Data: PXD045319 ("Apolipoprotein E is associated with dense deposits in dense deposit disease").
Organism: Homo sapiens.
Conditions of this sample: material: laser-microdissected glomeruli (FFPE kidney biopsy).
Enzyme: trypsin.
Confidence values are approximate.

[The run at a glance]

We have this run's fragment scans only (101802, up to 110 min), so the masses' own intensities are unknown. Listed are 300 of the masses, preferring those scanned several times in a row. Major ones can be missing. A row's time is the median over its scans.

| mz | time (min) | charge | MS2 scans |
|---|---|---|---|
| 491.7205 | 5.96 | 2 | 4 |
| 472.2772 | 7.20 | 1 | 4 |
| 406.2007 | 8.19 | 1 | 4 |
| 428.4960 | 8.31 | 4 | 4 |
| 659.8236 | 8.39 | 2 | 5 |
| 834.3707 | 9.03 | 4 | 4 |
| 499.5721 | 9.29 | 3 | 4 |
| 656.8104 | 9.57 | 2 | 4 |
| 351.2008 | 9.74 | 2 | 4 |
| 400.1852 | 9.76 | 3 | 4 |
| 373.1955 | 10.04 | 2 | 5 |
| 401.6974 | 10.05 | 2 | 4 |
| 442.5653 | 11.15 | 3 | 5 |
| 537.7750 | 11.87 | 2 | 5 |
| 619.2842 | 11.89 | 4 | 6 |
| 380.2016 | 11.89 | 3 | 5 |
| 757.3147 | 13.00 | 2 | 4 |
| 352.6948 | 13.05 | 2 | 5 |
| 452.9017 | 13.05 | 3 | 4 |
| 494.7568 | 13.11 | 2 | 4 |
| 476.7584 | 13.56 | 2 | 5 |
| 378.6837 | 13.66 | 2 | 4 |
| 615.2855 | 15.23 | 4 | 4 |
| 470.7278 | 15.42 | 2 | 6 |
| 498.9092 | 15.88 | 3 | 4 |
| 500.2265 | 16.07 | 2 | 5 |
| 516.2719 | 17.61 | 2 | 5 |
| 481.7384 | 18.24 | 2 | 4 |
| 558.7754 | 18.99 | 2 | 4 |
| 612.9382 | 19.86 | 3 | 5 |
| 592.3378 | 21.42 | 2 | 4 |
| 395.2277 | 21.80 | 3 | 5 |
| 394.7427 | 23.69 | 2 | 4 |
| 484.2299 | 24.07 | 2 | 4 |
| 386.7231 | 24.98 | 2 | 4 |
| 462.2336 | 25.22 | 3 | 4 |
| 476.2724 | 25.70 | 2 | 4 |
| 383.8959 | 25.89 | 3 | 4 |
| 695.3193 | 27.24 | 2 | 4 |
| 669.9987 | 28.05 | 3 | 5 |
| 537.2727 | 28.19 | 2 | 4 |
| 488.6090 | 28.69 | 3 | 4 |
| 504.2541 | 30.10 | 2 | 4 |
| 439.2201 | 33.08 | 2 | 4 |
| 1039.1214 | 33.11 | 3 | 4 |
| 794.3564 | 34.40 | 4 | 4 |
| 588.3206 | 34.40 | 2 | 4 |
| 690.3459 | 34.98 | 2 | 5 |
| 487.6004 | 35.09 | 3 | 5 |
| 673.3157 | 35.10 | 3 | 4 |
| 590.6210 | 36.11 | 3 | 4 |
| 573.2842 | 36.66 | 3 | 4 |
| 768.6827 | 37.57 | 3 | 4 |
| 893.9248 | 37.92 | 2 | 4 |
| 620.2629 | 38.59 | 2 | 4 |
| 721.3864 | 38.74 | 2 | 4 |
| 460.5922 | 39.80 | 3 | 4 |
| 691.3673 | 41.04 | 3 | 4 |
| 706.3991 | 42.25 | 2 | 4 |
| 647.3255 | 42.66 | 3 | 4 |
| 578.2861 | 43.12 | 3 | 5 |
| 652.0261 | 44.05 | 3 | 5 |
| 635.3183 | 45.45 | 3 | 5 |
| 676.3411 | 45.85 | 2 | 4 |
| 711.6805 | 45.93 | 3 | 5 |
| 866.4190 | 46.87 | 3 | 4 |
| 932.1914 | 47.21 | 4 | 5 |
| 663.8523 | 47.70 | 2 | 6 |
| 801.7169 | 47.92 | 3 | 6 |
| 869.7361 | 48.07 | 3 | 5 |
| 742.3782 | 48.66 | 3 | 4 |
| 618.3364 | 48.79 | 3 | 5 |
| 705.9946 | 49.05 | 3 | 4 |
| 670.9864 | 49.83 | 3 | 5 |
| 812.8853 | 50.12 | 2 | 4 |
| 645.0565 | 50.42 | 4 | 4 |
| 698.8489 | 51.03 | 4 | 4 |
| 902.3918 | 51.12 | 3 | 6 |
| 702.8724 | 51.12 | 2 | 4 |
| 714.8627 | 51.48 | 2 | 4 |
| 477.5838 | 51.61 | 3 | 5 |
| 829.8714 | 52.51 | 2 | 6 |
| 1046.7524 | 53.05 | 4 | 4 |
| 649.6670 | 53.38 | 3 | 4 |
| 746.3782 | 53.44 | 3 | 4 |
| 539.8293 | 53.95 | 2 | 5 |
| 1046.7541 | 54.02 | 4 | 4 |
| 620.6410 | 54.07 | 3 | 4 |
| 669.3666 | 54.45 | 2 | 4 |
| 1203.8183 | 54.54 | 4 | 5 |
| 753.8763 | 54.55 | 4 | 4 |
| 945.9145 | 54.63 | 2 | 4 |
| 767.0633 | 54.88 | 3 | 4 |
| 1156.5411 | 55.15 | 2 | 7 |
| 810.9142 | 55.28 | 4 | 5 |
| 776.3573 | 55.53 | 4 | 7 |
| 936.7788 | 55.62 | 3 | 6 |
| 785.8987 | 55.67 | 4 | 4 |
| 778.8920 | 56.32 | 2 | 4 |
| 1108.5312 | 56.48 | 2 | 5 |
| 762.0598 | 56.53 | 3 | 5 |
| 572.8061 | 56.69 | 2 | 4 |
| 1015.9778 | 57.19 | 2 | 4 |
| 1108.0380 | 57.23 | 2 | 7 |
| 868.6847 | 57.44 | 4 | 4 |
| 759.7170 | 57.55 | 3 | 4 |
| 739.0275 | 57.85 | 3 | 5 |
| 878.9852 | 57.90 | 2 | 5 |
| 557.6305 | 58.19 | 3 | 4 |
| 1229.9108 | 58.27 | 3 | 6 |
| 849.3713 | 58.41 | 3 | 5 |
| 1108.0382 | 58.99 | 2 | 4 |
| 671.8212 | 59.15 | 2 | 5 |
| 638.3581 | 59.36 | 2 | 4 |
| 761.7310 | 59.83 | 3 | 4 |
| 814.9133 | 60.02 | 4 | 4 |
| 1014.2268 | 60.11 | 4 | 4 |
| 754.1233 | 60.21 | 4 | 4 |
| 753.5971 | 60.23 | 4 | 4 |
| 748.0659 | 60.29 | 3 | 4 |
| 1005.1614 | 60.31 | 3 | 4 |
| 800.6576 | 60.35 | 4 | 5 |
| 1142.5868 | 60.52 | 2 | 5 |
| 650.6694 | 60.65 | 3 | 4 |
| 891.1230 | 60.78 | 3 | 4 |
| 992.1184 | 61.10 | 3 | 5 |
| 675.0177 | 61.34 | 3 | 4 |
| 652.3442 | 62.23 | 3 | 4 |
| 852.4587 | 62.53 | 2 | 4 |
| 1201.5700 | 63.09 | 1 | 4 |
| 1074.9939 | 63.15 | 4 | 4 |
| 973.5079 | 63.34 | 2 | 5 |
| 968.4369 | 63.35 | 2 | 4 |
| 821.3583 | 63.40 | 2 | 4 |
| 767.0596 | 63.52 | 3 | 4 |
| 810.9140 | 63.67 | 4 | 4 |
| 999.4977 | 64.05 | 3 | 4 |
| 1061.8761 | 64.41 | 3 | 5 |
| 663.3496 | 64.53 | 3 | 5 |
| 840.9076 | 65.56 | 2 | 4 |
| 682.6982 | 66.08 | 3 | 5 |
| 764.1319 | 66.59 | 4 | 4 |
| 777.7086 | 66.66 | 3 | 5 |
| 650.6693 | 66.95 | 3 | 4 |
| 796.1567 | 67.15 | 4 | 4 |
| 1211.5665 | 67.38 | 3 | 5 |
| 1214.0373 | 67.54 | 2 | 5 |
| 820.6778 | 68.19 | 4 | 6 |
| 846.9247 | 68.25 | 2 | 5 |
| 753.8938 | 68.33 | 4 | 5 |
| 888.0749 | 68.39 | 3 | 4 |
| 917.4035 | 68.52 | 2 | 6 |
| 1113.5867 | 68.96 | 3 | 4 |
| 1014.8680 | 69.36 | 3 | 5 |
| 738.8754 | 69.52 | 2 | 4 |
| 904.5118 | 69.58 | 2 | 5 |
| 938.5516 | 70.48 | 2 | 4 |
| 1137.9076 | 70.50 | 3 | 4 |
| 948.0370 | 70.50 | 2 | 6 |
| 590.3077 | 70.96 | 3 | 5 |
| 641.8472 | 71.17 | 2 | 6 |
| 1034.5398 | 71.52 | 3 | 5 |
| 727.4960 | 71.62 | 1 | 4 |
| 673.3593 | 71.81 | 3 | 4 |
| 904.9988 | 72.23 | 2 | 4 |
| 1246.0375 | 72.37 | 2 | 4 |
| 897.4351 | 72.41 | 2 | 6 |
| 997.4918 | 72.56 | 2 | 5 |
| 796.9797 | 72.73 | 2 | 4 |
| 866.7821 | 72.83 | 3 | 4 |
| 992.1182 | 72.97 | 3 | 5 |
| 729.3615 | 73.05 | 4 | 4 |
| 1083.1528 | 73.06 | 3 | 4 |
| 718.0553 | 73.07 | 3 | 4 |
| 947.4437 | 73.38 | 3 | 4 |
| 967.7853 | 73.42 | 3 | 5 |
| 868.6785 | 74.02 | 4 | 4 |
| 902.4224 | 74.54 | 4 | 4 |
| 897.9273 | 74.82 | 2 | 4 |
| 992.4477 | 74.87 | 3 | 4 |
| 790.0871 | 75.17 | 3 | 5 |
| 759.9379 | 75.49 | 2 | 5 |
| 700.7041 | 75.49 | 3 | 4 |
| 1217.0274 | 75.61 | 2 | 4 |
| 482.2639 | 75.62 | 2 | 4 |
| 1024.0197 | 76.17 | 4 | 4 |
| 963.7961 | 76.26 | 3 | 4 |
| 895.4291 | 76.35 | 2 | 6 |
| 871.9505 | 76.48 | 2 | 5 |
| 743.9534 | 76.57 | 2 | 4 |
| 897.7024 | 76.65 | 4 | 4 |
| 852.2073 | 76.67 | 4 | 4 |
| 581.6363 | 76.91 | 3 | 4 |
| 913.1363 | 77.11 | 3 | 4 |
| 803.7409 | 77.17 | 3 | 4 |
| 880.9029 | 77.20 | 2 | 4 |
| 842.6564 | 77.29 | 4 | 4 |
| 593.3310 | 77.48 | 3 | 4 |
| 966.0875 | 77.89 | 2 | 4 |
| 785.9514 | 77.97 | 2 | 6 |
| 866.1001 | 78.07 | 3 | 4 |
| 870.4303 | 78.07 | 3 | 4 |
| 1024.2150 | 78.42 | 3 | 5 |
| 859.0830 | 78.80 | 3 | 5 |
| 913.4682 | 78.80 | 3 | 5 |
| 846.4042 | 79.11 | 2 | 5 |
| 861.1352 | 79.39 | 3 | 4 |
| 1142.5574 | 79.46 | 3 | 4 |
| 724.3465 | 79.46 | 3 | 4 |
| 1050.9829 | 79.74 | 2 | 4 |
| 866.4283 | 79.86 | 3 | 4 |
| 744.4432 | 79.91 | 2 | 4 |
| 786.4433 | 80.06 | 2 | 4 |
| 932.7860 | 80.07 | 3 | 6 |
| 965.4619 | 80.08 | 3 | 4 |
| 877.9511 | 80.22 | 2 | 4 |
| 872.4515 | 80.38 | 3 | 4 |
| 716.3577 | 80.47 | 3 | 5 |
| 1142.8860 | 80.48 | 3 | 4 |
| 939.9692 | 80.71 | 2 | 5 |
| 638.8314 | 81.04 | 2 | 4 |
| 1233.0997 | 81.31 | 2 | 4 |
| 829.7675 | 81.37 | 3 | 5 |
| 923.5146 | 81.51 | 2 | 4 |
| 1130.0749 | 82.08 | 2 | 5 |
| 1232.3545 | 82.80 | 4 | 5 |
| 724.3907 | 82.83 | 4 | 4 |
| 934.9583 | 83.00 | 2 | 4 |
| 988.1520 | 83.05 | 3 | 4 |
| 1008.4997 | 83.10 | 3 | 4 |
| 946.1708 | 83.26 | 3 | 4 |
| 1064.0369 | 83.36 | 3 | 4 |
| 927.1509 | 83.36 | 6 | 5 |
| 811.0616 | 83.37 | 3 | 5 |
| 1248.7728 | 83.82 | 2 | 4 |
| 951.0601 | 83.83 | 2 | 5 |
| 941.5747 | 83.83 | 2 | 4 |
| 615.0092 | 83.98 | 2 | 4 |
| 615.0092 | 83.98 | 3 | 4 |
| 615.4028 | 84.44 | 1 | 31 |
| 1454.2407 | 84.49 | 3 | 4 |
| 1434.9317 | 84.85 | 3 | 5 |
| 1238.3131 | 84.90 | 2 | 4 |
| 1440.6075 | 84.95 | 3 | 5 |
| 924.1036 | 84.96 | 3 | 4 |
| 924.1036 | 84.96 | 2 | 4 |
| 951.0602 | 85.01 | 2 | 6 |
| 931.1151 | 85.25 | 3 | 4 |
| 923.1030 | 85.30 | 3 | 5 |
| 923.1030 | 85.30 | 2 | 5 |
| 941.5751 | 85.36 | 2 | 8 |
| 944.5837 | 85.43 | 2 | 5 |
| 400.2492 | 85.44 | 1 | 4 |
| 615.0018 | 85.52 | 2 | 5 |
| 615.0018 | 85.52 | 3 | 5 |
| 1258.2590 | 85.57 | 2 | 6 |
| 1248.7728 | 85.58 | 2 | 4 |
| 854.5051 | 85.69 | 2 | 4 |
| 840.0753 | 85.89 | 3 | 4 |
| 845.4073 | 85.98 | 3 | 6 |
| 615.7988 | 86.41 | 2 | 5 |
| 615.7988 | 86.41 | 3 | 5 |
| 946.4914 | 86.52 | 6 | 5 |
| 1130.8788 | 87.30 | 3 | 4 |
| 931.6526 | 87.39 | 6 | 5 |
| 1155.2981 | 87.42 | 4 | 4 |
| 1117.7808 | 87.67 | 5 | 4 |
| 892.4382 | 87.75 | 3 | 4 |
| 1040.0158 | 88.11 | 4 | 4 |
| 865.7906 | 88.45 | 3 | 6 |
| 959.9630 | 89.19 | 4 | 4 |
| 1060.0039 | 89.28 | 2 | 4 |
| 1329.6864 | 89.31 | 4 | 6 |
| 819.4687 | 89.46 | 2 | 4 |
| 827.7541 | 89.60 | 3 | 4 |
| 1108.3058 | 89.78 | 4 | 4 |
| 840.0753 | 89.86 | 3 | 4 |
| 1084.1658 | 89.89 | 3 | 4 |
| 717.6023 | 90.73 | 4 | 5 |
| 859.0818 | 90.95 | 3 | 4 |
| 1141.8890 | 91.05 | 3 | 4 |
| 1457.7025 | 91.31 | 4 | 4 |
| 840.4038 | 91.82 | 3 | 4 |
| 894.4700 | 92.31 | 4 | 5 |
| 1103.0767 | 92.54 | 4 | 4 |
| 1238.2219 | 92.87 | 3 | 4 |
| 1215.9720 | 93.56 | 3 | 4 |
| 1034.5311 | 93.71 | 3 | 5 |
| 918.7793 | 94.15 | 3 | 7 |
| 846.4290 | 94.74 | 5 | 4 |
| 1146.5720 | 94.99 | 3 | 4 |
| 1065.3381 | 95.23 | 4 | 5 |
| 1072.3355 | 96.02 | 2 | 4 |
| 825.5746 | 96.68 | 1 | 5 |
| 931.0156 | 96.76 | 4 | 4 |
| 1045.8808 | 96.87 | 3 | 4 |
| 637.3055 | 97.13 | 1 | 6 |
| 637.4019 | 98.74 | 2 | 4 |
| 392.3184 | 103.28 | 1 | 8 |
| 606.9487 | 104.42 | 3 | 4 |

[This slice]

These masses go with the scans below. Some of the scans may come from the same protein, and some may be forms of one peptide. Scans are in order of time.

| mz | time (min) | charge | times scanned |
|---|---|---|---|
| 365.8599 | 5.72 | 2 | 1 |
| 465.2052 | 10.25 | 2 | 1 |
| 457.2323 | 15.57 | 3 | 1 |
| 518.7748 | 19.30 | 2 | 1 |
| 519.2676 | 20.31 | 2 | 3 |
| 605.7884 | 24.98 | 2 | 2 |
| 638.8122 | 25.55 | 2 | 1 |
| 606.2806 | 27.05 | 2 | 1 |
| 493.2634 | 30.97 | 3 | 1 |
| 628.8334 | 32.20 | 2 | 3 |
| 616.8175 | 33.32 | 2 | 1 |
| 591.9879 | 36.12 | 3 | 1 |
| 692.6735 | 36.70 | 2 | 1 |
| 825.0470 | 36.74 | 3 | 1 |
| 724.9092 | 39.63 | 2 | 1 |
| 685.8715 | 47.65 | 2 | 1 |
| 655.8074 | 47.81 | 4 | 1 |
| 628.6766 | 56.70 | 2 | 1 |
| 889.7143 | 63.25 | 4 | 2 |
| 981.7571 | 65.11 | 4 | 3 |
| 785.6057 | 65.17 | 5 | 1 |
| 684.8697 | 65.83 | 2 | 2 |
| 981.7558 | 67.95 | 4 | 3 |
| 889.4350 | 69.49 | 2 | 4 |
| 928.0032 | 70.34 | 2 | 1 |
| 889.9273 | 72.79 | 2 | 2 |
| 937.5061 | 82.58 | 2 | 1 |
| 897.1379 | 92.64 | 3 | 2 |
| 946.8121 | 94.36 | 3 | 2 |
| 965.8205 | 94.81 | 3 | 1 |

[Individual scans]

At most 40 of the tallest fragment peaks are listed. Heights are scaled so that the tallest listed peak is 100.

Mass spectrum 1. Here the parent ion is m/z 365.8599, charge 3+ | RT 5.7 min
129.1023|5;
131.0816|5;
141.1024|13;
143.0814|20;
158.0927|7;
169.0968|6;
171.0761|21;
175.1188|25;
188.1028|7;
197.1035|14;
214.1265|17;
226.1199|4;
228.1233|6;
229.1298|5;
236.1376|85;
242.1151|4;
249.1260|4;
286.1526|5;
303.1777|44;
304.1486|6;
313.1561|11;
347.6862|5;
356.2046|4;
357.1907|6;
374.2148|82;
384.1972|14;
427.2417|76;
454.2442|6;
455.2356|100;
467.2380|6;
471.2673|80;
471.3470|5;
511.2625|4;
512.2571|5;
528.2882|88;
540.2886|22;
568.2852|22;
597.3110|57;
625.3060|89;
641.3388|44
Proposed peptide: EGAGPRGAGPAR [0.40] or GRSGPPPGSQR [0.25]
More than one peptide fits the precursor and some of the fragments.
Annotation (top candidate): y1 (175.1188), y5 (471.2673), y5²⁺ (236.1376), y6 (528.2882), b6 (568.2852), b7 (625.3060), b7²⁺ (313.1561), y1-NH3 (158.0927), y2-NH3 (229.1298), y5-NH3 (454.2442), y6-NH3 (511.2625), b7-H2O²⁺ (304.1486), a6 (540.2886), a7 (597.3110), int(PA-CO) (141.1024), int(PA) (169.0968), int(AGP) (226.1199)

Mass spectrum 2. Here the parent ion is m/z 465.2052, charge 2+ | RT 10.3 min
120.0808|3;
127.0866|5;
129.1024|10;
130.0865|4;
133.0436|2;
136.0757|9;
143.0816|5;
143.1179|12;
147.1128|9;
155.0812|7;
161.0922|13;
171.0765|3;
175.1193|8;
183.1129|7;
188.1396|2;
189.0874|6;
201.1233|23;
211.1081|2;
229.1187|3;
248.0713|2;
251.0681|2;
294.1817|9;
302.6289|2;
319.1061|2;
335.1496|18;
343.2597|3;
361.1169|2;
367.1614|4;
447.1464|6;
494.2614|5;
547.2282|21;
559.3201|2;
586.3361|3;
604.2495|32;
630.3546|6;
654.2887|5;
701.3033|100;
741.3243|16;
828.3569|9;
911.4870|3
Proposed peptide: TSSC[Carbamidomethyl]AEFK [0.99]
Annotation: y1 (147.1128), y2 (294.1817), y4 (494.2614), y5 (654.2887), y6 (741.3243), y7 (828.3569), b2 (189.0874), y1-H2O (129.1024), y1-NH3 (130.0865), b2-H2O (171.0765), a2 (161.0922), int(SC[Carbamidomethyl]A) (319.1061), int(C[Carbamidomethyl]AE) (361.1169), immonium F (120.0808), immonium C(cam) (133.0436)

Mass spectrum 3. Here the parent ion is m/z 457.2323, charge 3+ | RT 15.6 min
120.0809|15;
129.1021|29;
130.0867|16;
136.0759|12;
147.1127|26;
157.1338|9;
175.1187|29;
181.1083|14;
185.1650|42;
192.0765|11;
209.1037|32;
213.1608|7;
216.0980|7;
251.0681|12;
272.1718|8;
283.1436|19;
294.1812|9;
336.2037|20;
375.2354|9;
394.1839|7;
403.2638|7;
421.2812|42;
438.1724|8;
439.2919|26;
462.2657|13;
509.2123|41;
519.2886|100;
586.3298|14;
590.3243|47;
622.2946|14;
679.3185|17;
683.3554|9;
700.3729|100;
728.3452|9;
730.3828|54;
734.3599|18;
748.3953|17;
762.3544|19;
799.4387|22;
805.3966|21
Proposed peptide: AHNELGANSTSIR [0.85]
Annotation: y1 (175.1187), y3 (375.2354), y7 (748.3953), b2 (209.1037), b5²⁺ (283.1436), b6 (622.2946), y7-H2O (730.3828), a2 (181.1083)

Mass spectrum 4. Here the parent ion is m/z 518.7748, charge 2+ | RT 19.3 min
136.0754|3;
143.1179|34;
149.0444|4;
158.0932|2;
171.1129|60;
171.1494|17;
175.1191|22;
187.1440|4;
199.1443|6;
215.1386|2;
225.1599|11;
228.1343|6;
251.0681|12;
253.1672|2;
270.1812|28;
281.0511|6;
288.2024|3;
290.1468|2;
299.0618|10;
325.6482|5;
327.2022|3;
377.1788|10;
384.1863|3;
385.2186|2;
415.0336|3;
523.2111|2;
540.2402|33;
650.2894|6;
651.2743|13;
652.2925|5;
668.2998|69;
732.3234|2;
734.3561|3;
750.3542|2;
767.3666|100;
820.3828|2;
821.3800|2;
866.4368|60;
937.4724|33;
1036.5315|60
Proposed peptide: VAVVQYSDR [0.99]
Annotation: y1 (175.1191), y2 (290.1468), y3 (377.1788), y4 (540.2402), y5 (668.2998), y6 (767.3666), y6²⁺ (384.1863), y7 (866.4368), y8 (937.4724), b2 (171.1129), b3 (270.1812), y1-NH3 (158.0932), y4-NH3 (523.2111), y5-H2O (650.2894), y5-NH3 (651.2743), y5-H2O²⁺ (325.6482), a2 (143.1179), int(VV-CO) (171.1494), int(VV) (199.1443), int(VQ) (228.1343), int(VVQ) (327.2022), immonium Y (136.0754)

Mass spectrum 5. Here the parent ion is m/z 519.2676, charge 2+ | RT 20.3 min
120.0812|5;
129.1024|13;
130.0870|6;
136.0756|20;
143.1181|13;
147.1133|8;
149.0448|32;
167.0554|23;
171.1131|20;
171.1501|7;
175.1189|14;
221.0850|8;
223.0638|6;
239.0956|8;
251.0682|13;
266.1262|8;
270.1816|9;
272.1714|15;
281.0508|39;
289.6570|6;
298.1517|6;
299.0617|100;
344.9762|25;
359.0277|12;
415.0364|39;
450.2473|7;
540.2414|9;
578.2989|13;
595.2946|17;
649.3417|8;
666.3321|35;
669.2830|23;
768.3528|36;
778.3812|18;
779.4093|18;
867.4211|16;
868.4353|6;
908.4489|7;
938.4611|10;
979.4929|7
Relative to scan 4, this peptide measures about 0.99 Da heavier. Shared peaks include scan 4's b2, b3, y1 and y4. Moved by the same mass: that scan's y5 to 669.2830, y6 to 768.3528, y7 to 867.4211, y8 to 938.4611.
Proposed peptide: VAVVQ[Deamidated]YSDR [0.99]
Annotation: y1 (175.1189), y4 (540.2414), y5 (669.2830), y6 (768.3528), y7 (867.4211), y8 (938.4611), b2 (171.1131), b3 (270.1816), a2 (143.1181), immonium Y (136.0756)

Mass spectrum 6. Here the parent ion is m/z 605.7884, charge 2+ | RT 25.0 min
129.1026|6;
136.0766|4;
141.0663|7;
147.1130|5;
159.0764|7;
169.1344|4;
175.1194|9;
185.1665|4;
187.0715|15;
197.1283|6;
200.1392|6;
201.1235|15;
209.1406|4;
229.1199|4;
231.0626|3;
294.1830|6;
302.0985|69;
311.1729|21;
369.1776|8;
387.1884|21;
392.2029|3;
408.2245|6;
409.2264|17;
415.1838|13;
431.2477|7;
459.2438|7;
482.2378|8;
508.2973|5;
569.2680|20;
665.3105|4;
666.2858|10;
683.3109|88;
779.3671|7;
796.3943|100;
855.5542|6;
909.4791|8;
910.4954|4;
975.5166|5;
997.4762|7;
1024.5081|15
Proposed peptide: ADDIINSSGYR [0.99]
Annotation: y1 (175.1194), y4 (482.2378), y5 (569.2680), y6 (683.3109), y7 (796.3943), y8 (909.4791), y9 (1024.5081), b2 (187.0715), b3 (302.0985), b4 (415.1838), y6-NH3 (666.2858), y7-NH3 (779.3671), a2 (159.0764), a4 (387.1884), int(DI-CO) (201.1235), int(DI) (229.1199), int(DD) (231.0626), immonium Y (136.0766)

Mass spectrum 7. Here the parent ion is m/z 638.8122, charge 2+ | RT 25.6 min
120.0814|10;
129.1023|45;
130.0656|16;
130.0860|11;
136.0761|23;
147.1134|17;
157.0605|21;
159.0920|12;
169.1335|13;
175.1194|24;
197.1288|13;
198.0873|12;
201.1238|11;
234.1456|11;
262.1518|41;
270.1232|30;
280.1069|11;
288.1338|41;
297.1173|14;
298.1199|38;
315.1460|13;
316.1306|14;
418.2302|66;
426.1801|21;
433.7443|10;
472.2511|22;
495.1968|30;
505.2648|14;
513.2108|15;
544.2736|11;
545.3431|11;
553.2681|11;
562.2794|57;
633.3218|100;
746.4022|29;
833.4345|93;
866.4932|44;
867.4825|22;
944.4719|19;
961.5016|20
Proposed peptide: EWQSLAGSPSSK [0.99]
Annotation: y1 (147.1134), y2 (234.1456), y4 (418.2302), y5 (505.2648), y6 (562.2794), y7 (633.3218), y8 (746.4022), y9 (833.4345), y10 (961.5016), b2 (316.1306), y1-H2O (129.1023), y1-NH3 (130.0860), y6-H2O (544.2736), y10-NH3 (944.4719), y10-H2O²⁺ (472.2511), b2-H2O (298.1199), b3-H2O (426.1801), b4-H2O (513.2108), a2 (288.1338), int(SL) (201.1238), int(WQ) (315.1460), immonium W (159.0920)

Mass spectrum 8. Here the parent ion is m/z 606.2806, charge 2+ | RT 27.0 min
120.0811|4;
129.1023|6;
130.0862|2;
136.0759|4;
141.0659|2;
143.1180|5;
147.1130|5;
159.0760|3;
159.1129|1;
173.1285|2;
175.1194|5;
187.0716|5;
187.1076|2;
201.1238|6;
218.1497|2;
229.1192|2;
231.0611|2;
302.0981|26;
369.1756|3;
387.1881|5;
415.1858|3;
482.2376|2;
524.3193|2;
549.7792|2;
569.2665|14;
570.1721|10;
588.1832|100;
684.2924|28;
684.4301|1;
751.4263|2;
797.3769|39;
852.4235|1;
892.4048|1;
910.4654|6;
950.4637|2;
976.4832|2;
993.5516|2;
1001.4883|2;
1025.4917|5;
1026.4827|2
Against scan 6, the neutral mass is about 0.98 Da heavier. The peaks in common include scan 6's b2, b3, b4, y1, y4 and y5. Moved by the same mass: that scan's y6 to 684.2924, y7 to 797.3769, y8 to 910.4654, y9 to 1025.4917.
Proposed peptide: ADDIIN[Deamidated]SSGYR [0.99]
Annotation: y1 (175.1194), y4 (482.2376), y5 (569.2665), y6 (684.2924), y7 (797.3769), y8 (910.4654), y9 (1025.4917), b2 (187.0716), b3 (302.0981), b4 (415.1858), a2 (159.0760), a4 (387.1881), int(DI-CO) (201.1238), int(DI) (229.1192), int(DD) (231.0611), immonium Y (136.0759)

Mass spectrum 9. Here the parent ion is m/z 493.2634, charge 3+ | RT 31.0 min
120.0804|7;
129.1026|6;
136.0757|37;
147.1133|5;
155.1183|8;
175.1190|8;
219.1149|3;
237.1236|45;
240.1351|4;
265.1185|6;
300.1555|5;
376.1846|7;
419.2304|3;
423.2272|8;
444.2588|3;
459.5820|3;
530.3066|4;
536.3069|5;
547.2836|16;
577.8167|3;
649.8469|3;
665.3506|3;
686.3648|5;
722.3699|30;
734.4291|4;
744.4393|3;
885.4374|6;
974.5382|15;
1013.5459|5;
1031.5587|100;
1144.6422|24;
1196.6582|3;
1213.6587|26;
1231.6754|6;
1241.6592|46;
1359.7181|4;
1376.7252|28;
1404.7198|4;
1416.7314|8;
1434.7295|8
Proposed peptide: TYS[Dehydrated]LGSALRPSTSR [0.90]
Annotation: y1 (175.1190), y5 (547.2836), y8²⁺ (444.2588), y9 (974.5382), y10 (1031.5587), y11 (1144.6422), y12 (1213.6587), y13 (1376.7252), y13³⁺ (459.5820), b2 (265.1185), y6-NH3 (686.3648), y10-H2O (1013.5459), a2 (237.1236), int(S[Dehydrated]LG) (240.1351), immonium Y (136.0757)

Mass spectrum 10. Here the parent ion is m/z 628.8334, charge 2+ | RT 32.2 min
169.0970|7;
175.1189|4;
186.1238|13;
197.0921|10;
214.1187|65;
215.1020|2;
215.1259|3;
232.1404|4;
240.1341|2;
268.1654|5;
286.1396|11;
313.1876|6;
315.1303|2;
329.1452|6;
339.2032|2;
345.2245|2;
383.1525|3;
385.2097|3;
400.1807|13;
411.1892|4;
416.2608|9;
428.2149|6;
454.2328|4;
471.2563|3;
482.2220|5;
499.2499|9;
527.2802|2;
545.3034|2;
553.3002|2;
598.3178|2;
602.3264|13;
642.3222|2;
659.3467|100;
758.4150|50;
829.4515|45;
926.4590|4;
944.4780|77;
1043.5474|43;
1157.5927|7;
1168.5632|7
Proposed peptide: VNVDAVGGEALGR [0.99]
Annotation: y1 (175.1189), y2 (232.1404), y3 (345.2245), y4 (416.2608), y5 (545.3034), y6 (602.3264), y7 (659.3467), y8 (758.4150), y9 (829.4515), y10 (944.4780), y11 (1043.5474), y12 (1157.5927), b2 (214.1187), b3 (313.1876), b4 (428.2149), b5 (499.2499), b6 (598.3178), y7-NH3 (642.3222), b2-NH3 (197.0921), b4-NH3 (411.1892), b5-NH3 (482.2220), a2 (186.1238), a5 (471.2563), int(VD) (215.1020), int(VDA) (286.1396), int(GGEA) (315.1303), int(NVD) (329.1452), int(VDAV) (385.2097), int(NVDA) (400.1807)

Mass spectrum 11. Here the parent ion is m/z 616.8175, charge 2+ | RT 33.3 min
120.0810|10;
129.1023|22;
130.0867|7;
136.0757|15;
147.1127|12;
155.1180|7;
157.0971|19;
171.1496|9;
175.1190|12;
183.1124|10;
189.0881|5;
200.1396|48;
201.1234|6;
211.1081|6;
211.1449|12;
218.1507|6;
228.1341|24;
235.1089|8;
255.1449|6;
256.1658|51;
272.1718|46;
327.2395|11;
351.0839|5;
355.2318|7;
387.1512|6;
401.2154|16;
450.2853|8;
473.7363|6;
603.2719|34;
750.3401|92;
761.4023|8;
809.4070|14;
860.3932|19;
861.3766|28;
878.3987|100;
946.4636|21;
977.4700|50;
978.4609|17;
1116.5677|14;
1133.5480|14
Proposed peptide: VGVVQFSDEPR [0.99]
Annotation: y1 (175.1190), y2 (272.1718), y3 (401.2154), y5 (603.2719), y6 (750.3401), y7 (878.3987), y8 (977.4700), y10 (1133.5480), b2 (157.0971), b3 (256.1658), b4 (355.2318), y2-NH3 (255.1449), y7-H2O (860.3932), y7-NH3 (861.3766), a2 (129.1023), a4 (327.2395), int(VQ-CO) (200.1396), int(VQ) (228.1341), int(FS) (235.1089), immonium F (120.0810)

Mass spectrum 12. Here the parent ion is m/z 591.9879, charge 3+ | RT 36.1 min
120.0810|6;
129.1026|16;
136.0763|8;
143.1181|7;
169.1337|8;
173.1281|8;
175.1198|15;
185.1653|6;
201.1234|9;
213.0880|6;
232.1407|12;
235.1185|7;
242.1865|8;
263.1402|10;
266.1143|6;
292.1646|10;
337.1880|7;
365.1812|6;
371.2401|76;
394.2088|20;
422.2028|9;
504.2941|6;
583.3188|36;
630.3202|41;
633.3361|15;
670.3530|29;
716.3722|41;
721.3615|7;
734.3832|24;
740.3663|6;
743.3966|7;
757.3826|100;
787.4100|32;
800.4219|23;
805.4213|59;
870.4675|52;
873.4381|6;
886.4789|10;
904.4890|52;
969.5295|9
Proposed peptide: HPAVVETAVISSPDPVR [0.99]
Annotation: y1 (175.1198), y3 (371.2401), y5 (583.3188), y5²⁺ (292.1646), y6 (670.3530), y7 (757.3826), y8 (870.4675), y9 (969.5295), b2 (235.1185), b5 (504.2941), b6 (633.3361), b7 (734.3832), b8 (805.4213), b9 (904.4890), b16²⁺ (800.4219), y7-NH3 (740.3663), b7-H2O (716.3722), b8-H2O (787.4100), b8-H2O²⁺ (394.2088), b9-H2O (886.4789), int(IS-CO) (173.1281), int(IS) (201.1234), int(PD) (213.0880)

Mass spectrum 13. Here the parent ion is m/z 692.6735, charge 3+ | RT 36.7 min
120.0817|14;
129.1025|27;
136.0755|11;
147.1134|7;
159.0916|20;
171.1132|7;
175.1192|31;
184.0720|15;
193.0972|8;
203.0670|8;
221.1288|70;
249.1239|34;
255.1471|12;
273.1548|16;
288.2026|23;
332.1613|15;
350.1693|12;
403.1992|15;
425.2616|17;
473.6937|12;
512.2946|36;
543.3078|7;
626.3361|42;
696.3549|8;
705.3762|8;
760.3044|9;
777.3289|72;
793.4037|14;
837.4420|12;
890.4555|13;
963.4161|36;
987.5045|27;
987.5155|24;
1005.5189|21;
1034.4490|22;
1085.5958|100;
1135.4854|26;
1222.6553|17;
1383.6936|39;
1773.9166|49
Proposed peptide: [Acetyl]-SSDASQGVITTPPPPSMPHK [0.90]
Annotation: y1 (147.1134), y6 (696.3549), y7 (793.4037), y8 (890.4555), y9 (987.5045), y16²⁺ (837.4420), y1-H2O (129.1025)

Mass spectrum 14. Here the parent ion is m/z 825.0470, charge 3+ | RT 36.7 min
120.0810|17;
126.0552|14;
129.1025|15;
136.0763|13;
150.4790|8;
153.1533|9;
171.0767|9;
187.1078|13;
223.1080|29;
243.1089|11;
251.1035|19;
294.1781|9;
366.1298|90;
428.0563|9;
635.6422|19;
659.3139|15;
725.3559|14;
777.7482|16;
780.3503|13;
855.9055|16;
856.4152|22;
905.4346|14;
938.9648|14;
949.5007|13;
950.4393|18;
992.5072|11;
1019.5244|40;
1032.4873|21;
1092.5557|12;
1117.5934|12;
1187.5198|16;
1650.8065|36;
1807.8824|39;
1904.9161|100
Proposed peptide: unassigned

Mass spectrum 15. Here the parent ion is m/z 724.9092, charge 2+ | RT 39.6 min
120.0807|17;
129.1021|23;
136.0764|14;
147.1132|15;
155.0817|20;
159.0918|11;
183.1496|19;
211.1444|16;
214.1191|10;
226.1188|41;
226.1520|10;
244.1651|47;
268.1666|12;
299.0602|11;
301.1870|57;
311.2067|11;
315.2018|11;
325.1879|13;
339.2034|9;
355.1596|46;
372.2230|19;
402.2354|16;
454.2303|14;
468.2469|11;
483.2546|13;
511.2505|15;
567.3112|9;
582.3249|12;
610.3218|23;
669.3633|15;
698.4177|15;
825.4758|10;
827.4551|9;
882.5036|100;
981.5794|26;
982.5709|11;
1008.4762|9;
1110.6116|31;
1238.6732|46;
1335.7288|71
Proposed peptide: LPGAEVGVPQVSAPK [0.99]
Annotation: y1 (147.1132), y2 (244.1651), y3 (315.2018), y4 (402.2354), y8 (825.4758), y9 (882.5036), y10 (981.5794), y11 (1110.6116), y13 (1238.6732), y14 (1335.7288), b2 (211.1444), b3 (268.1666), b4 (339.2034), b5 (468.2469), b6 (567.3112), y1-H2O (129.1021), y12-H2O²⁺ (582.3249), a2 (183.1496), a4 (311.2067), int(PG) (155.0817), int(PQ) (226.1188), int(VPQ) (325.1879), int(PGAE) (355.1596), int(PGAEV) (454.2303), int(PQVSA) (483.2546), int(PGAEVG) (511.2505)

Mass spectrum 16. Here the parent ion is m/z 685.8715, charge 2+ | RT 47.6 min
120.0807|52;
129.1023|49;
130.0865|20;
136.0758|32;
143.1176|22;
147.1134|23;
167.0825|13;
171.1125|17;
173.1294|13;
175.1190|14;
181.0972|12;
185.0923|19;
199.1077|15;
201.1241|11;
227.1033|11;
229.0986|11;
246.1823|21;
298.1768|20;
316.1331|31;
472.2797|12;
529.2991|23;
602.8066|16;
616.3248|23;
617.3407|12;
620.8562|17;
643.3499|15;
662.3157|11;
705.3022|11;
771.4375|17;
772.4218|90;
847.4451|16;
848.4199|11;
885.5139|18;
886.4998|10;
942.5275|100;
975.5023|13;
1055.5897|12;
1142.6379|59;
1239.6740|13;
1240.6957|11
Proposed peptide: MPSLGIGVSGPEVK [0.99]
Annotation: y1 (147.1134), y2 (246.1823), y4 (472.2797), y5 (529.2991), y6 (616.3248), y8 (772.4218), y9 (885.5139), y10 (942.5275), y11 (1055.5897), y12 (1142.6379), y13 (1239.6740), b2 (229.0986), b3 (316.1331), y1-H2O (129.1023), y1-NH3 (130.0865), int(LG-CO) (143.1176), int(PS-H2O) (167.0825), int(LG) (171.1125), int(SL-CO) (173.1294), int(PS) (185.0923), int(PE-CO) (199.1077), int(SL) (201.1241), int(PE) (227.1033), int(PSL) (298.1768)

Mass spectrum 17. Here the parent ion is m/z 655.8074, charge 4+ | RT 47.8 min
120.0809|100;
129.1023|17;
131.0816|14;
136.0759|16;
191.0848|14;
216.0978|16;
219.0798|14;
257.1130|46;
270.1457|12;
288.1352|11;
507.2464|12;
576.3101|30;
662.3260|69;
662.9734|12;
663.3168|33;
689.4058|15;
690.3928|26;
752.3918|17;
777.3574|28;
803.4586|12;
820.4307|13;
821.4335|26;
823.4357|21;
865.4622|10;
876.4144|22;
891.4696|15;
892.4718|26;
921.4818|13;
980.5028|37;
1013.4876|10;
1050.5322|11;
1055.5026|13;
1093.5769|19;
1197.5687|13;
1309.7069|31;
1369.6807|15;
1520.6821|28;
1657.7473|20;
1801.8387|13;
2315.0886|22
Proposed peptide: GTFSQLSELHC[Trioxidation]DKLHVDPENFR [0.35]
Annotation: y5 (662.3260), y6 (777.3574), y7 (876.4144), y8 (1013.4876), y8²⁺ (507.2464), y11 (1369.6807), y12 (1520.6821), y13 (1657.7473), y16³⁺ (662.9734), y19 (2315.0886), b3-H2O (288.1352), a2 (131.0816), int(SQ) (216.0978), immonium F (120.0809)

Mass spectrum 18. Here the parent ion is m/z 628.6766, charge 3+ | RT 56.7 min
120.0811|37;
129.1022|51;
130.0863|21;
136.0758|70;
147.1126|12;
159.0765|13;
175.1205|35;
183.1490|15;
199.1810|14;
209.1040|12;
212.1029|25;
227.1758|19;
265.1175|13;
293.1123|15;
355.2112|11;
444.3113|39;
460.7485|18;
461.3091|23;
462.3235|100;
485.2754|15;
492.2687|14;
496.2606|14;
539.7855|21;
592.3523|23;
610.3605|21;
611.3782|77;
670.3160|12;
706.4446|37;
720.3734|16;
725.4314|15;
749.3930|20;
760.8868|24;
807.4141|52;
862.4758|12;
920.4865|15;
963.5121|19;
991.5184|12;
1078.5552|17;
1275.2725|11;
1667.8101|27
Proposed peptide: no reliable match

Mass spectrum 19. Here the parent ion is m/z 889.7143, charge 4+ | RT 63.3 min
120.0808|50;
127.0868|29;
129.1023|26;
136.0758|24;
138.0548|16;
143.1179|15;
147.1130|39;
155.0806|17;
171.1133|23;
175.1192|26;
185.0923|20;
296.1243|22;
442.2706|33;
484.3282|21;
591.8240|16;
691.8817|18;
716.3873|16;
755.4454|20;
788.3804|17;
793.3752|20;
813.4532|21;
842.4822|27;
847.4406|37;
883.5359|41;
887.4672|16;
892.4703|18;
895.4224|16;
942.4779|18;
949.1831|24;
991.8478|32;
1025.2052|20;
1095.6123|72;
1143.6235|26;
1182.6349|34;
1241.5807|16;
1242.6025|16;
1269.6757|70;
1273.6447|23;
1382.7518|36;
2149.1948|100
Proposed peptide: IGPSEVENALMEHPAVVETAVISSPDPVRGEVVK [0.90]
Annotation: y1 (147.1130), y8 (883.5359), y8²⁺ (442.2706), y10 (1095.6123), y11 (1182.6349), y11²⁺ (591.8240), y12 (1269.6757), y13 (1382.7518), y13²⁺ (691.8817), y21 (2149.1948), y22²⁺ (1143.6235), y24²⁺ (1273.6447), y28³⁺ (991.8478), b2 (171.1133), b15²⁺ (788.3804), y1-H2O (129.1023), a2 (143.1179), int(GP-CO) (127.0868), int(GP) (155.0806), int(PS) (185.0923)

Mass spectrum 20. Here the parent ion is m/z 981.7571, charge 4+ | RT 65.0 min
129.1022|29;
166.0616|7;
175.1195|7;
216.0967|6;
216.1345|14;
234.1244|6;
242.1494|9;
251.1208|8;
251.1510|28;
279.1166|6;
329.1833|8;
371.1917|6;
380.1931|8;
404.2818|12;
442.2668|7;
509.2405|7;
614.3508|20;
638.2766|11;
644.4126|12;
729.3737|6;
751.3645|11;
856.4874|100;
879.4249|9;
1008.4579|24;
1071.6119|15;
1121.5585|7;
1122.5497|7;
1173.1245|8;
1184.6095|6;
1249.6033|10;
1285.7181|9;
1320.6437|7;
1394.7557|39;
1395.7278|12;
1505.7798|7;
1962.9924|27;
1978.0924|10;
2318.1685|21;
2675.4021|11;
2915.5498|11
Proposed peptide: LHEEEIQELQAQIQEQHVQIDVDVSKPDLTAALR selected as M+1 [0.30] or LHEEEIQELQAQIQEQHVQ[Deamidated]IDVDVSKPDLTAALR [0.15] or LHEEEIQELQAQIQEQ[Deamidated]HVQIDVDVSKPDLTAALR [0.15] or LHEEEIQELQAQIQ[Deamidated]EQHVQIDVDVSKPDLTAALR [0.15]
Annotation (top candidate): y1 (175.1195), y6 (644.4126), y8 (856.4874), y10 (1071.6119), y12 (1285.7181), y26 (2915.5498), b2 (251.1510), b3 (380.1931), b4 (509.2405), b5 (638.2766), b6 (751.3645), b7 (879.4249), b8 (1008.4579), b9 (1121.5585), b10 (1249.6033), b11 (1320.6437), y21-NH3²⁺ (1173.1245), int(SK) (216.1345), int(IQ) (242.1494), int(EIQ) (371.1917)

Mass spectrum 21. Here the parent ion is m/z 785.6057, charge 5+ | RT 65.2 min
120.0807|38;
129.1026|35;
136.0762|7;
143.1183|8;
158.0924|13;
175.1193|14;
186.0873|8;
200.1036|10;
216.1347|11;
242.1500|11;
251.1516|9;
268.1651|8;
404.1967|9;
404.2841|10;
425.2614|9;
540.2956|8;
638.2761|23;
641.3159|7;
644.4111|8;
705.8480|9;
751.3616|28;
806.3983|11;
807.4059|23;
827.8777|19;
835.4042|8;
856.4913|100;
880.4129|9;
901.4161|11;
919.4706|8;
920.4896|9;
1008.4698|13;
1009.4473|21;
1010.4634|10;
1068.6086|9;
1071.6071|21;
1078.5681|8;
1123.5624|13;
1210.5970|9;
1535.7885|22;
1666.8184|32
Proposed peptide: LHEEEIQ[Deamidated]ELQAQIQEQHVQIDVDVSKPDLTAALR [0.60] or LHEEEIQELQAQIQEQ[Deamidated]HVQIDVDVSKPDLTAALR [0.05] or LHEEEIQELQAQ[Deamidated]IQEQHVQIDVDVSKPDLTAALR [0.05] or LHEEEIQELQ[Deamidated]AQIQEQHVQIDVDVSKPDLTAALR [0.05]
The peaks do not settle the modification site.
Annotation (top candidate): y1 (175.1193), y6 (644.4111), y8 (856.4913), y10 (1071.6071), b2 (251.1516), b5 (638.2761), b6 (751.3616), b7 (880.4129), b8 (1009.4473), y1-NH3 (158.0924), int(QA) (200.1036), int(SK) (216.1347), int(LQ) (242.1500)

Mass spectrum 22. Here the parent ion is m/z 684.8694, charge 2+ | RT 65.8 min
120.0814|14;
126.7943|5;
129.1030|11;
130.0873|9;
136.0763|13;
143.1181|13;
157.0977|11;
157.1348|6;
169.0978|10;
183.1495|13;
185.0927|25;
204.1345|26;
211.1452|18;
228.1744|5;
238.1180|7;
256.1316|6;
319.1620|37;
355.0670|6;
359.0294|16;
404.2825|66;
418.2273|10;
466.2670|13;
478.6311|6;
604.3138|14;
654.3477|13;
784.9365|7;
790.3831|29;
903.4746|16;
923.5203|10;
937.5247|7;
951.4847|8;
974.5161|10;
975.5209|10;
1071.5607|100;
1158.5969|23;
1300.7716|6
Proposed peptide: LPSPALWWVN[Deamidated]GK [0.99]
Annotation: y2 (204.1345), y3 (319.1620), y4 (418.2273), y5 (604.3138), y6 (790.3831), y7 (903.4746), y8 (974.5161), y9 (1071.5607), y10 (1158.5969), b2 (211.1452), b5 (466.2670), y1-H2O (129.1030), y1-NH3 (130.0873), a2 (183.1495), int(PS-CO) (157.0977), int(PA) (169.0978), int(PS) (185.0927), int(SPA-H2O) (238.1180), int(SPA) (256.1316), y8 13C (975.5209)

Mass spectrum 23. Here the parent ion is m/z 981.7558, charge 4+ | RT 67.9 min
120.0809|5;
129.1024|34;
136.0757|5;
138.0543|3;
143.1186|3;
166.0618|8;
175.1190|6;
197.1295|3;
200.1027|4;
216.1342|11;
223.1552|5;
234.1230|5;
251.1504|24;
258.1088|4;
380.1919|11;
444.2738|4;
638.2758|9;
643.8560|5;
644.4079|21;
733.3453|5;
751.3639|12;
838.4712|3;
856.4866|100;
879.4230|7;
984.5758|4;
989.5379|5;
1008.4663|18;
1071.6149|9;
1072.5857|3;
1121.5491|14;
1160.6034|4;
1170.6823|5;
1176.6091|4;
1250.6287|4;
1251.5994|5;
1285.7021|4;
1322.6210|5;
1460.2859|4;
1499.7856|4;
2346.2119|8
Proposed peptide: LHEEEIQELQAQIQEQHVQ[Deamidated]IDVDVSKPDLTAALR [0.30]
Annotation: y1 (175.1190), y6 (644.4079), y8 (856.4866), y9 (984.5758), y10 (1071.6149), y11 (1170.6823), y12 (1285.7021), y14 (1499.7856), y18²⁺ (989.5379), b2 (251.1504), b3 (380.1919), b5 (638.2758), b6 (751.3639), b7 (879.4230), b8 (1008.4663), b9 (1121.5491), b33³⁺ (1250.6287), y8-H2O (838.4712), y21-NH3 (2346.2119), b6-H2O (733.3453), a2 (223.1552), int(QA) (200.1027), int(SK) (216.1342), int(QE) (258.1088)

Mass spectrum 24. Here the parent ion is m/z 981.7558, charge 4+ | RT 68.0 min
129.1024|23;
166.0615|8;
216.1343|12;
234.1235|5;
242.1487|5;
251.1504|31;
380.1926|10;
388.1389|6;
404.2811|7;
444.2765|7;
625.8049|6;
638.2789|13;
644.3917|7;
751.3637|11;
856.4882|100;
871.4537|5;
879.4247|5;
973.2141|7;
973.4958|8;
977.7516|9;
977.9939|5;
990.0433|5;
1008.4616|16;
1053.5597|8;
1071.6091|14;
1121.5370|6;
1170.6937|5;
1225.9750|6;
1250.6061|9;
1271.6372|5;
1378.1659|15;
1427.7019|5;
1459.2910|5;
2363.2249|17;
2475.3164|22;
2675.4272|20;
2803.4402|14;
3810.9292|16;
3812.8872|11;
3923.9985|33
Proposed peptide: LHEEEIQELQ[Deamidated]AQIQEQHVQIDVDVSKPDLTAALR [0.35] or LHEEEIQELQAQIQEQ[Deamidated]HVQIDVDVSKPDLTAALR [0.25] or LHEEEIQELQAQIQEQHVQ[Deamidated]IDVDVSKPDLTAALR [0.20]
The peaks do not settle the modification site.
Annotation (top candidate): y8 (856.4882), y10 (1071.6091), y11 (1170.6937), y22 (2475.3164), y25 (2803.4402), y33 (3810.9292), b2 (251.1504), b3 (380.1926), b5 (638.2789), b6 (751.3637), b7 (879.4247), b8 (1008.4616), b9 (1121.5370), b10 (1250.6061), b10²⁺ (625.8049), precursor (3923.9985), int(SK) (216.1343), int(IQ) (242.1487)

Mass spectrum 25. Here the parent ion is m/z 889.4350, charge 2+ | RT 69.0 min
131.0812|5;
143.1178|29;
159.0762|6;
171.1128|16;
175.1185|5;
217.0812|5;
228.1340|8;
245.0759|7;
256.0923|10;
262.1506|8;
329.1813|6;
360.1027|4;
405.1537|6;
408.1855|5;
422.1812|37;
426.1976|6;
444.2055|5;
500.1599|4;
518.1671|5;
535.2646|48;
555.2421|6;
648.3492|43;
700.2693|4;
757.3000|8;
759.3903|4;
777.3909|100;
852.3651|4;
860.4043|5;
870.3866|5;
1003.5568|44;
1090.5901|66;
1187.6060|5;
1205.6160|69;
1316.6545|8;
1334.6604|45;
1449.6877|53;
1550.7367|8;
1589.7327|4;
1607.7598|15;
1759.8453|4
Proposed peptide: GLGTDEDSLIEIIC[Carbamidomethyl]SR [0.99]
Annotation: y1 (175.1185), y2 (262.1506), y3 (422.1812), y4 (535.2646), y5 (648.3492), y6 (777.3909), y8 (1003.5568), y9 (1090.5901), y10 (1205.6160), y11 (1334.6604), y12 (1449.6877), y13 (1550.7367), y14 (1607.7598), b2 (171.1128), b3 (228.1340), b4 (329.1813), b5 (444.2055), y3-NH3 (405.1537), y10-H2O (1187.6060), y11-H2O (1316.6545), y14-H2O (1589.7327), b5-H2O (426.1976), b6-H2O (555.2421), b8-H2O (757.3000), b9-H2O (870.3866), a2 (143.1178), int(GT-CO) (131.0812), int(GT) (159.0762), int(TD) (217.0812), int(DE) (245.0759), int(DED) (360.1027)

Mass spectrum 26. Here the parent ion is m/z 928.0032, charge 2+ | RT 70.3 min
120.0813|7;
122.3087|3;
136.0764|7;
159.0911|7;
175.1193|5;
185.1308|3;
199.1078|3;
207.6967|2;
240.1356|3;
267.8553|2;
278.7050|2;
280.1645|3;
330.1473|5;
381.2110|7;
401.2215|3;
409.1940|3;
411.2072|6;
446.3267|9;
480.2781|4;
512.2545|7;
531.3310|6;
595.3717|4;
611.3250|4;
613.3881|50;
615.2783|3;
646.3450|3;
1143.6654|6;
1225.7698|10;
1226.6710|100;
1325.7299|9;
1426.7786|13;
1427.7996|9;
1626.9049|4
Proposed peptide: MPTVTVPQLELDVGLSR [0.99]
Annotation: y1 (175.1193), y5 (531.3310), y6 (646.3450), y11 (1226.6710), y12 (1325.7299), y13 (1426.7786), y15 (1626.9049), b3 (330.1473), b4-H2O (411.2072), b5-H2O (512.2545), b6-H2O (611.3250), int(PT) (199.1078)

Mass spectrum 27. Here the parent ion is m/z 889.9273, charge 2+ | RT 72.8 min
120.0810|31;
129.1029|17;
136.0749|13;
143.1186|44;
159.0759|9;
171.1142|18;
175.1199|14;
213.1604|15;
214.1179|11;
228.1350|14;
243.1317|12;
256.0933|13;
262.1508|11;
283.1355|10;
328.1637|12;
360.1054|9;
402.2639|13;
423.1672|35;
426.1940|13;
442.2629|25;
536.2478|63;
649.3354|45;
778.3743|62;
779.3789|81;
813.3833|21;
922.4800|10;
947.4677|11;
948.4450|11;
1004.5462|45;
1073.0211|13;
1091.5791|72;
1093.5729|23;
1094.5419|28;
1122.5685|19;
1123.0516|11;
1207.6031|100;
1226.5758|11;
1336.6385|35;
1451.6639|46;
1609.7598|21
Proposed peptide: unidentified

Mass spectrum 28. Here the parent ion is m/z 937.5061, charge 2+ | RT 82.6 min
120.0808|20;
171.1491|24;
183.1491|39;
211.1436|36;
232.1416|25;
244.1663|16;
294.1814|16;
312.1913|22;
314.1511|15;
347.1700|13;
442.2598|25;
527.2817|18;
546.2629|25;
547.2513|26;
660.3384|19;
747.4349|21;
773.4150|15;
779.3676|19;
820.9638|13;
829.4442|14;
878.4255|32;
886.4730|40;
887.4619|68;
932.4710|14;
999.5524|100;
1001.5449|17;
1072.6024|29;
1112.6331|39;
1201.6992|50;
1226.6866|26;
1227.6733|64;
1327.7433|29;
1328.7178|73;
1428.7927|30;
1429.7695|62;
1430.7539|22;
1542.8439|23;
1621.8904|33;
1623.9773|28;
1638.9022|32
Proposed peptide: FSPLTTNLINLLAEN[Deamidated]GR [0.65] or FSPLTTN[Deamidated]LINLLAENGR [0.35]
The peaks do not settle the modification site.
Annotation (top candidate): y2 (232.1416), y3 (347.1700), y5 (547.2513), y6 (660.3384), y7 (773.4150), y8 (887.4619), y11 (1227.6733), y12 (1328.7178), y13 (1429.7695), y14 (1542.8439), b12 (1327.7433), y15-H2O (1621.8904), b3-H2O (314.1511), int(PLT-H2O) (294.1814), int(PLT) (312.1913), int(PLTTN) (527.2817), immonium F (120.0808)

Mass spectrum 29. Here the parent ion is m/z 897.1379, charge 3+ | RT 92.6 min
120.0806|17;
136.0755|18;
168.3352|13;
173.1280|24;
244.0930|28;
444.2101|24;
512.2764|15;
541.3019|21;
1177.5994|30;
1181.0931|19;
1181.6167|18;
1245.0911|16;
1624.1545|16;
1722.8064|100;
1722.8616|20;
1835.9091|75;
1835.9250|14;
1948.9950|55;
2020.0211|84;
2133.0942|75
Proposed peptide: SLQDIIAILGMDELSEEDK[Methyl]LTVSR [0.25] or SLQDIIAILGMDELSE[Methyl]EDKLTVSR [0.05] or SLQDIIAILGMDELSEE[Methyl]DKLTVSR [0.05]
The peaks do not settle the modification site.
Annotation (top candidate): y10 (1177.5994), y15 (1722.8064), y16 (1835.9091), y17 (1948.9950), y18 (2020.0211), y19 (2133.0942), y21²⁺ (1181.0931), b4 (444.2101), a2 (173.1280), int(QD) (244.0930)

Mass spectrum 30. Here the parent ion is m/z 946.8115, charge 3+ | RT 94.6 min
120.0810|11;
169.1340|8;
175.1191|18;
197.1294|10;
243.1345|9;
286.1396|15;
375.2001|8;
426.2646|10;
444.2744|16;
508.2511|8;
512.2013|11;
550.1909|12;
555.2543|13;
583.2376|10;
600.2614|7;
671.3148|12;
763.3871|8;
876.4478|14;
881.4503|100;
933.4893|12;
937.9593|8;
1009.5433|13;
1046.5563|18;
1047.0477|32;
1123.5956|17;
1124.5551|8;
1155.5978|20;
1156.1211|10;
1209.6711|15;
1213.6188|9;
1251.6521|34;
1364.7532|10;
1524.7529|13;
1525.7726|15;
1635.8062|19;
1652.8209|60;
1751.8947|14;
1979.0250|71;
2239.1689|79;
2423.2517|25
Proposed peptide: GDLENAFLNLVQC[Carbamidomethyl]IQNKPLYFADR [0.99]
Annotation: y1 (175.1191), y4 (508.2511), y5 (671.3148), y7 (881.4503), y8 (1009.5433), y9 (1123.5956), y10 (1251.6521), y12 (1524.7529), y13 (1652.8209), y14 (1751.8947), y14²⁺ (876.4478), y16 (1979.0250), y17²⁺ (1046.5563), y18 (2239.1689), y19²⁺ (1155.5978), b3 (286.1396), b6 (600.2614), y13-NH3 (1635.8062), b5-NH3 (512.2013), b6-NH3 (583.2376), int(LE) (243.1345), int(FLN) (375.2001), immonium F (120.0810)

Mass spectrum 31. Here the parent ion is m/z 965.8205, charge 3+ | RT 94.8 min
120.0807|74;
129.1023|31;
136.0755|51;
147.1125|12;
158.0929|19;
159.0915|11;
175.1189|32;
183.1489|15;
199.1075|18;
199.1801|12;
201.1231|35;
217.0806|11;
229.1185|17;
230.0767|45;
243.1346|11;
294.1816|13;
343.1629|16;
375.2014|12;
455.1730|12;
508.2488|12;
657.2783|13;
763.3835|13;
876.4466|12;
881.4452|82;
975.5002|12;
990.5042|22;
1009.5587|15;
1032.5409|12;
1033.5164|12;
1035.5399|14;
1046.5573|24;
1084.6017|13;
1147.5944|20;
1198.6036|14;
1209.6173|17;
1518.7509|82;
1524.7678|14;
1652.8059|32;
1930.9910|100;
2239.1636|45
Proposed peptide: [Carbamidomethyl]-GDLENAFLNLVQC[Carbamidomethyl]IQNKPLYFADR [0.35]
Annotation: y1 (175.1189), y4 (508.2488), y7 (881.4452), y8 (1009.5587), y12 (1524.7678), y13 (1652.8059), y14²⁺ (876.4466), y17²⁺ (1046.5573), y18 (2239.1636), b2 (230.0767), b3 (343.1629), b6 (657.2783), y1-NH3 (158.0929), int(DL-CO) (201.1231), int(DL) (229.1185), int(LE) (243.1346), int(FLN) (375.2014), immonium F (120.0807), immonium Y (136.0755)

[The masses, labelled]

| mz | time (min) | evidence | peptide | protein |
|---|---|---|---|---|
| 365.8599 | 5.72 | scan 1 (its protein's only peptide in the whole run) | EGAGPRGAGPAR (only a guess) | SCARF2, if the peptide is right (rests on one peptide) |
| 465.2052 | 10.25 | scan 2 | TSSC[Carbamidomethyl]AEFK | CD34 |
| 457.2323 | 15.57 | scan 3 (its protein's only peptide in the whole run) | AHNELGANSTSIR | ISLR2 (rests on one peptide) |
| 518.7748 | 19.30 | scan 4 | VAVVQYSDR | COL6A3 |
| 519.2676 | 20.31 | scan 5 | VAVVQ[Deamidated]YSDR | COL6A3 |
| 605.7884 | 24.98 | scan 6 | ADDIINSSGYR | ACSM2B |
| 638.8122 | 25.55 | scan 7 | EWQSLAGSPSSK | EHHADH |
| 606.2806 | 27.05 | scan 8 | ADDIIN[Deamidated]SSGYR | ACSM2B |
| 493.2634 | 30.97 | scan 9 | TYS[Dehydrated]LGSALRPSTSR | VIM |
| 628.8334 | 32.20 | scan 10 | VNVDAVGGEALGR | HBD (or a close relative) |
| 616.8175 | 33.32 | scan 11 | VGVVQFSDEPR | COL6A3 |
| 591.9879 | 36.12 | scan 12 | HPAVVETAVISSPDPVR | ACSM2A (or a close relative) |
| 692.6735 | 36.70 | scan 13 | [Acetyl]-SSDASQGVITTPPPPSMPHK | ADD3 |
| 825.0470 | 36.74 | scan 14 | unknown | - |
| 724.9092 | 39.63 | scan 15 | LPGAEVGVPQVSAPK | PRX |
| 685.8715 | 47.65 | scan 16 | MPSLGIGVSGPEVK | PRX |
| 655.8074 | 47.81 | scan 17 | GTFSQLSELHC[Trioxidation]DKLHVDPENFR (only a guess) | HBD (or a close relative), if the peptide is right |
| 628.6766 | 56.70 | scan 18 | unknown | - |
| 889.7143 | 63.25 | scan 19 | IGPSEVENALMEHPAVVETAVISSPDPVRGEVVK | ACSM2A |
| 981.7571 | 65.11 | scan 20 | LHEEEIQELQAQIQEQHVQIDVDVSKPDLTAALR selected as M+1 (only a guess) | VIM, if the peptide is right |
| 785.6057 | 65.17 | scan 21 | LHEEEIQ[Deamidated]ELQAQIQEQHVQIDVDVSKPDLTAALR (uncertain) | VIM, if the peptide is right |
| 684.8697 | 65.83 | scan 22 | LPSPALWWVN[Deamidated]GK | ACSM2A (or a close relative) |
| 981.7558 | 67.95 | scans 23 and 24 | LHEEEIQELQ[Deamidated]AQIQEQHVQIDVDVSKPDLTAALR (only a guess) | VIM, if the peptide is right |
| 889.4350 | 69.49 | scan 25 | GLGTDEDSLIEIIC[Carbamidomethyl]SR | ANXA2 (or a close relative) |
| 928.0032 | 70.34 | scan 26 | MPTVTVPQLELDVGLSR | PRX |
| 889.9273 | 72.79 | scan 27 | unknown | - |
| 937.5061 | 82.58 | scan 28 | FSPLTTNLINLLAEN[Deamidated]GR (site uncertain) | ATP5PO |
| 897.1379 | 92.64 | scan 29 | SLQDIIAILGMDELSEEDK[Methyl]LTVSR (only a guess) | ATP5F1B, if the peptide is right |
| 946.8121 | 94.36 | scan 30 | GDLENAFLNLVQC[Carbamidomethyl]IQNKPLYFADR | ANXA2 |
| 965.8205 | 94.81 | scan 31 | [Carbamidomethyl]-GDLENAFLNLVQC[Carbamidomethyl]IQNKPLYFADR (only a guess) | ANXA2, if the peptide is right |

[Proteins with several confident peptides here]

- Scans 4, 5 and 11: 2 peptides of Collagen alpha-3(VI) chain (COL6A3, P12111). These scans cover residues 281-291 and 1067-1075 of its 3177 residues.
- Scans 12, 19 and 22: 3 peptides of Acyl-coenzyme A synthetase ACSM2A, mitochondrial (ACSM2A, Q08AH3). These scans cover residues 64-75 and 473-506 of its 577 residues. 2 of the peptides could also come from a close relative.
- Scans 15, 16 and 26: 3 peptides of Periaxin (PRX, Q9BXM0). These scans cover residues 241-255, 422-435 and 1213-1229 of its 1461 residues.
- Scans 25 and 30: 2 peptides of Annexin A2 (ANXA2, P07355). These scans cover residues 120-135 and 250-273 of its 339 residues. 1 of the peptides could also come from a close relative. Scan 31 may belong here too.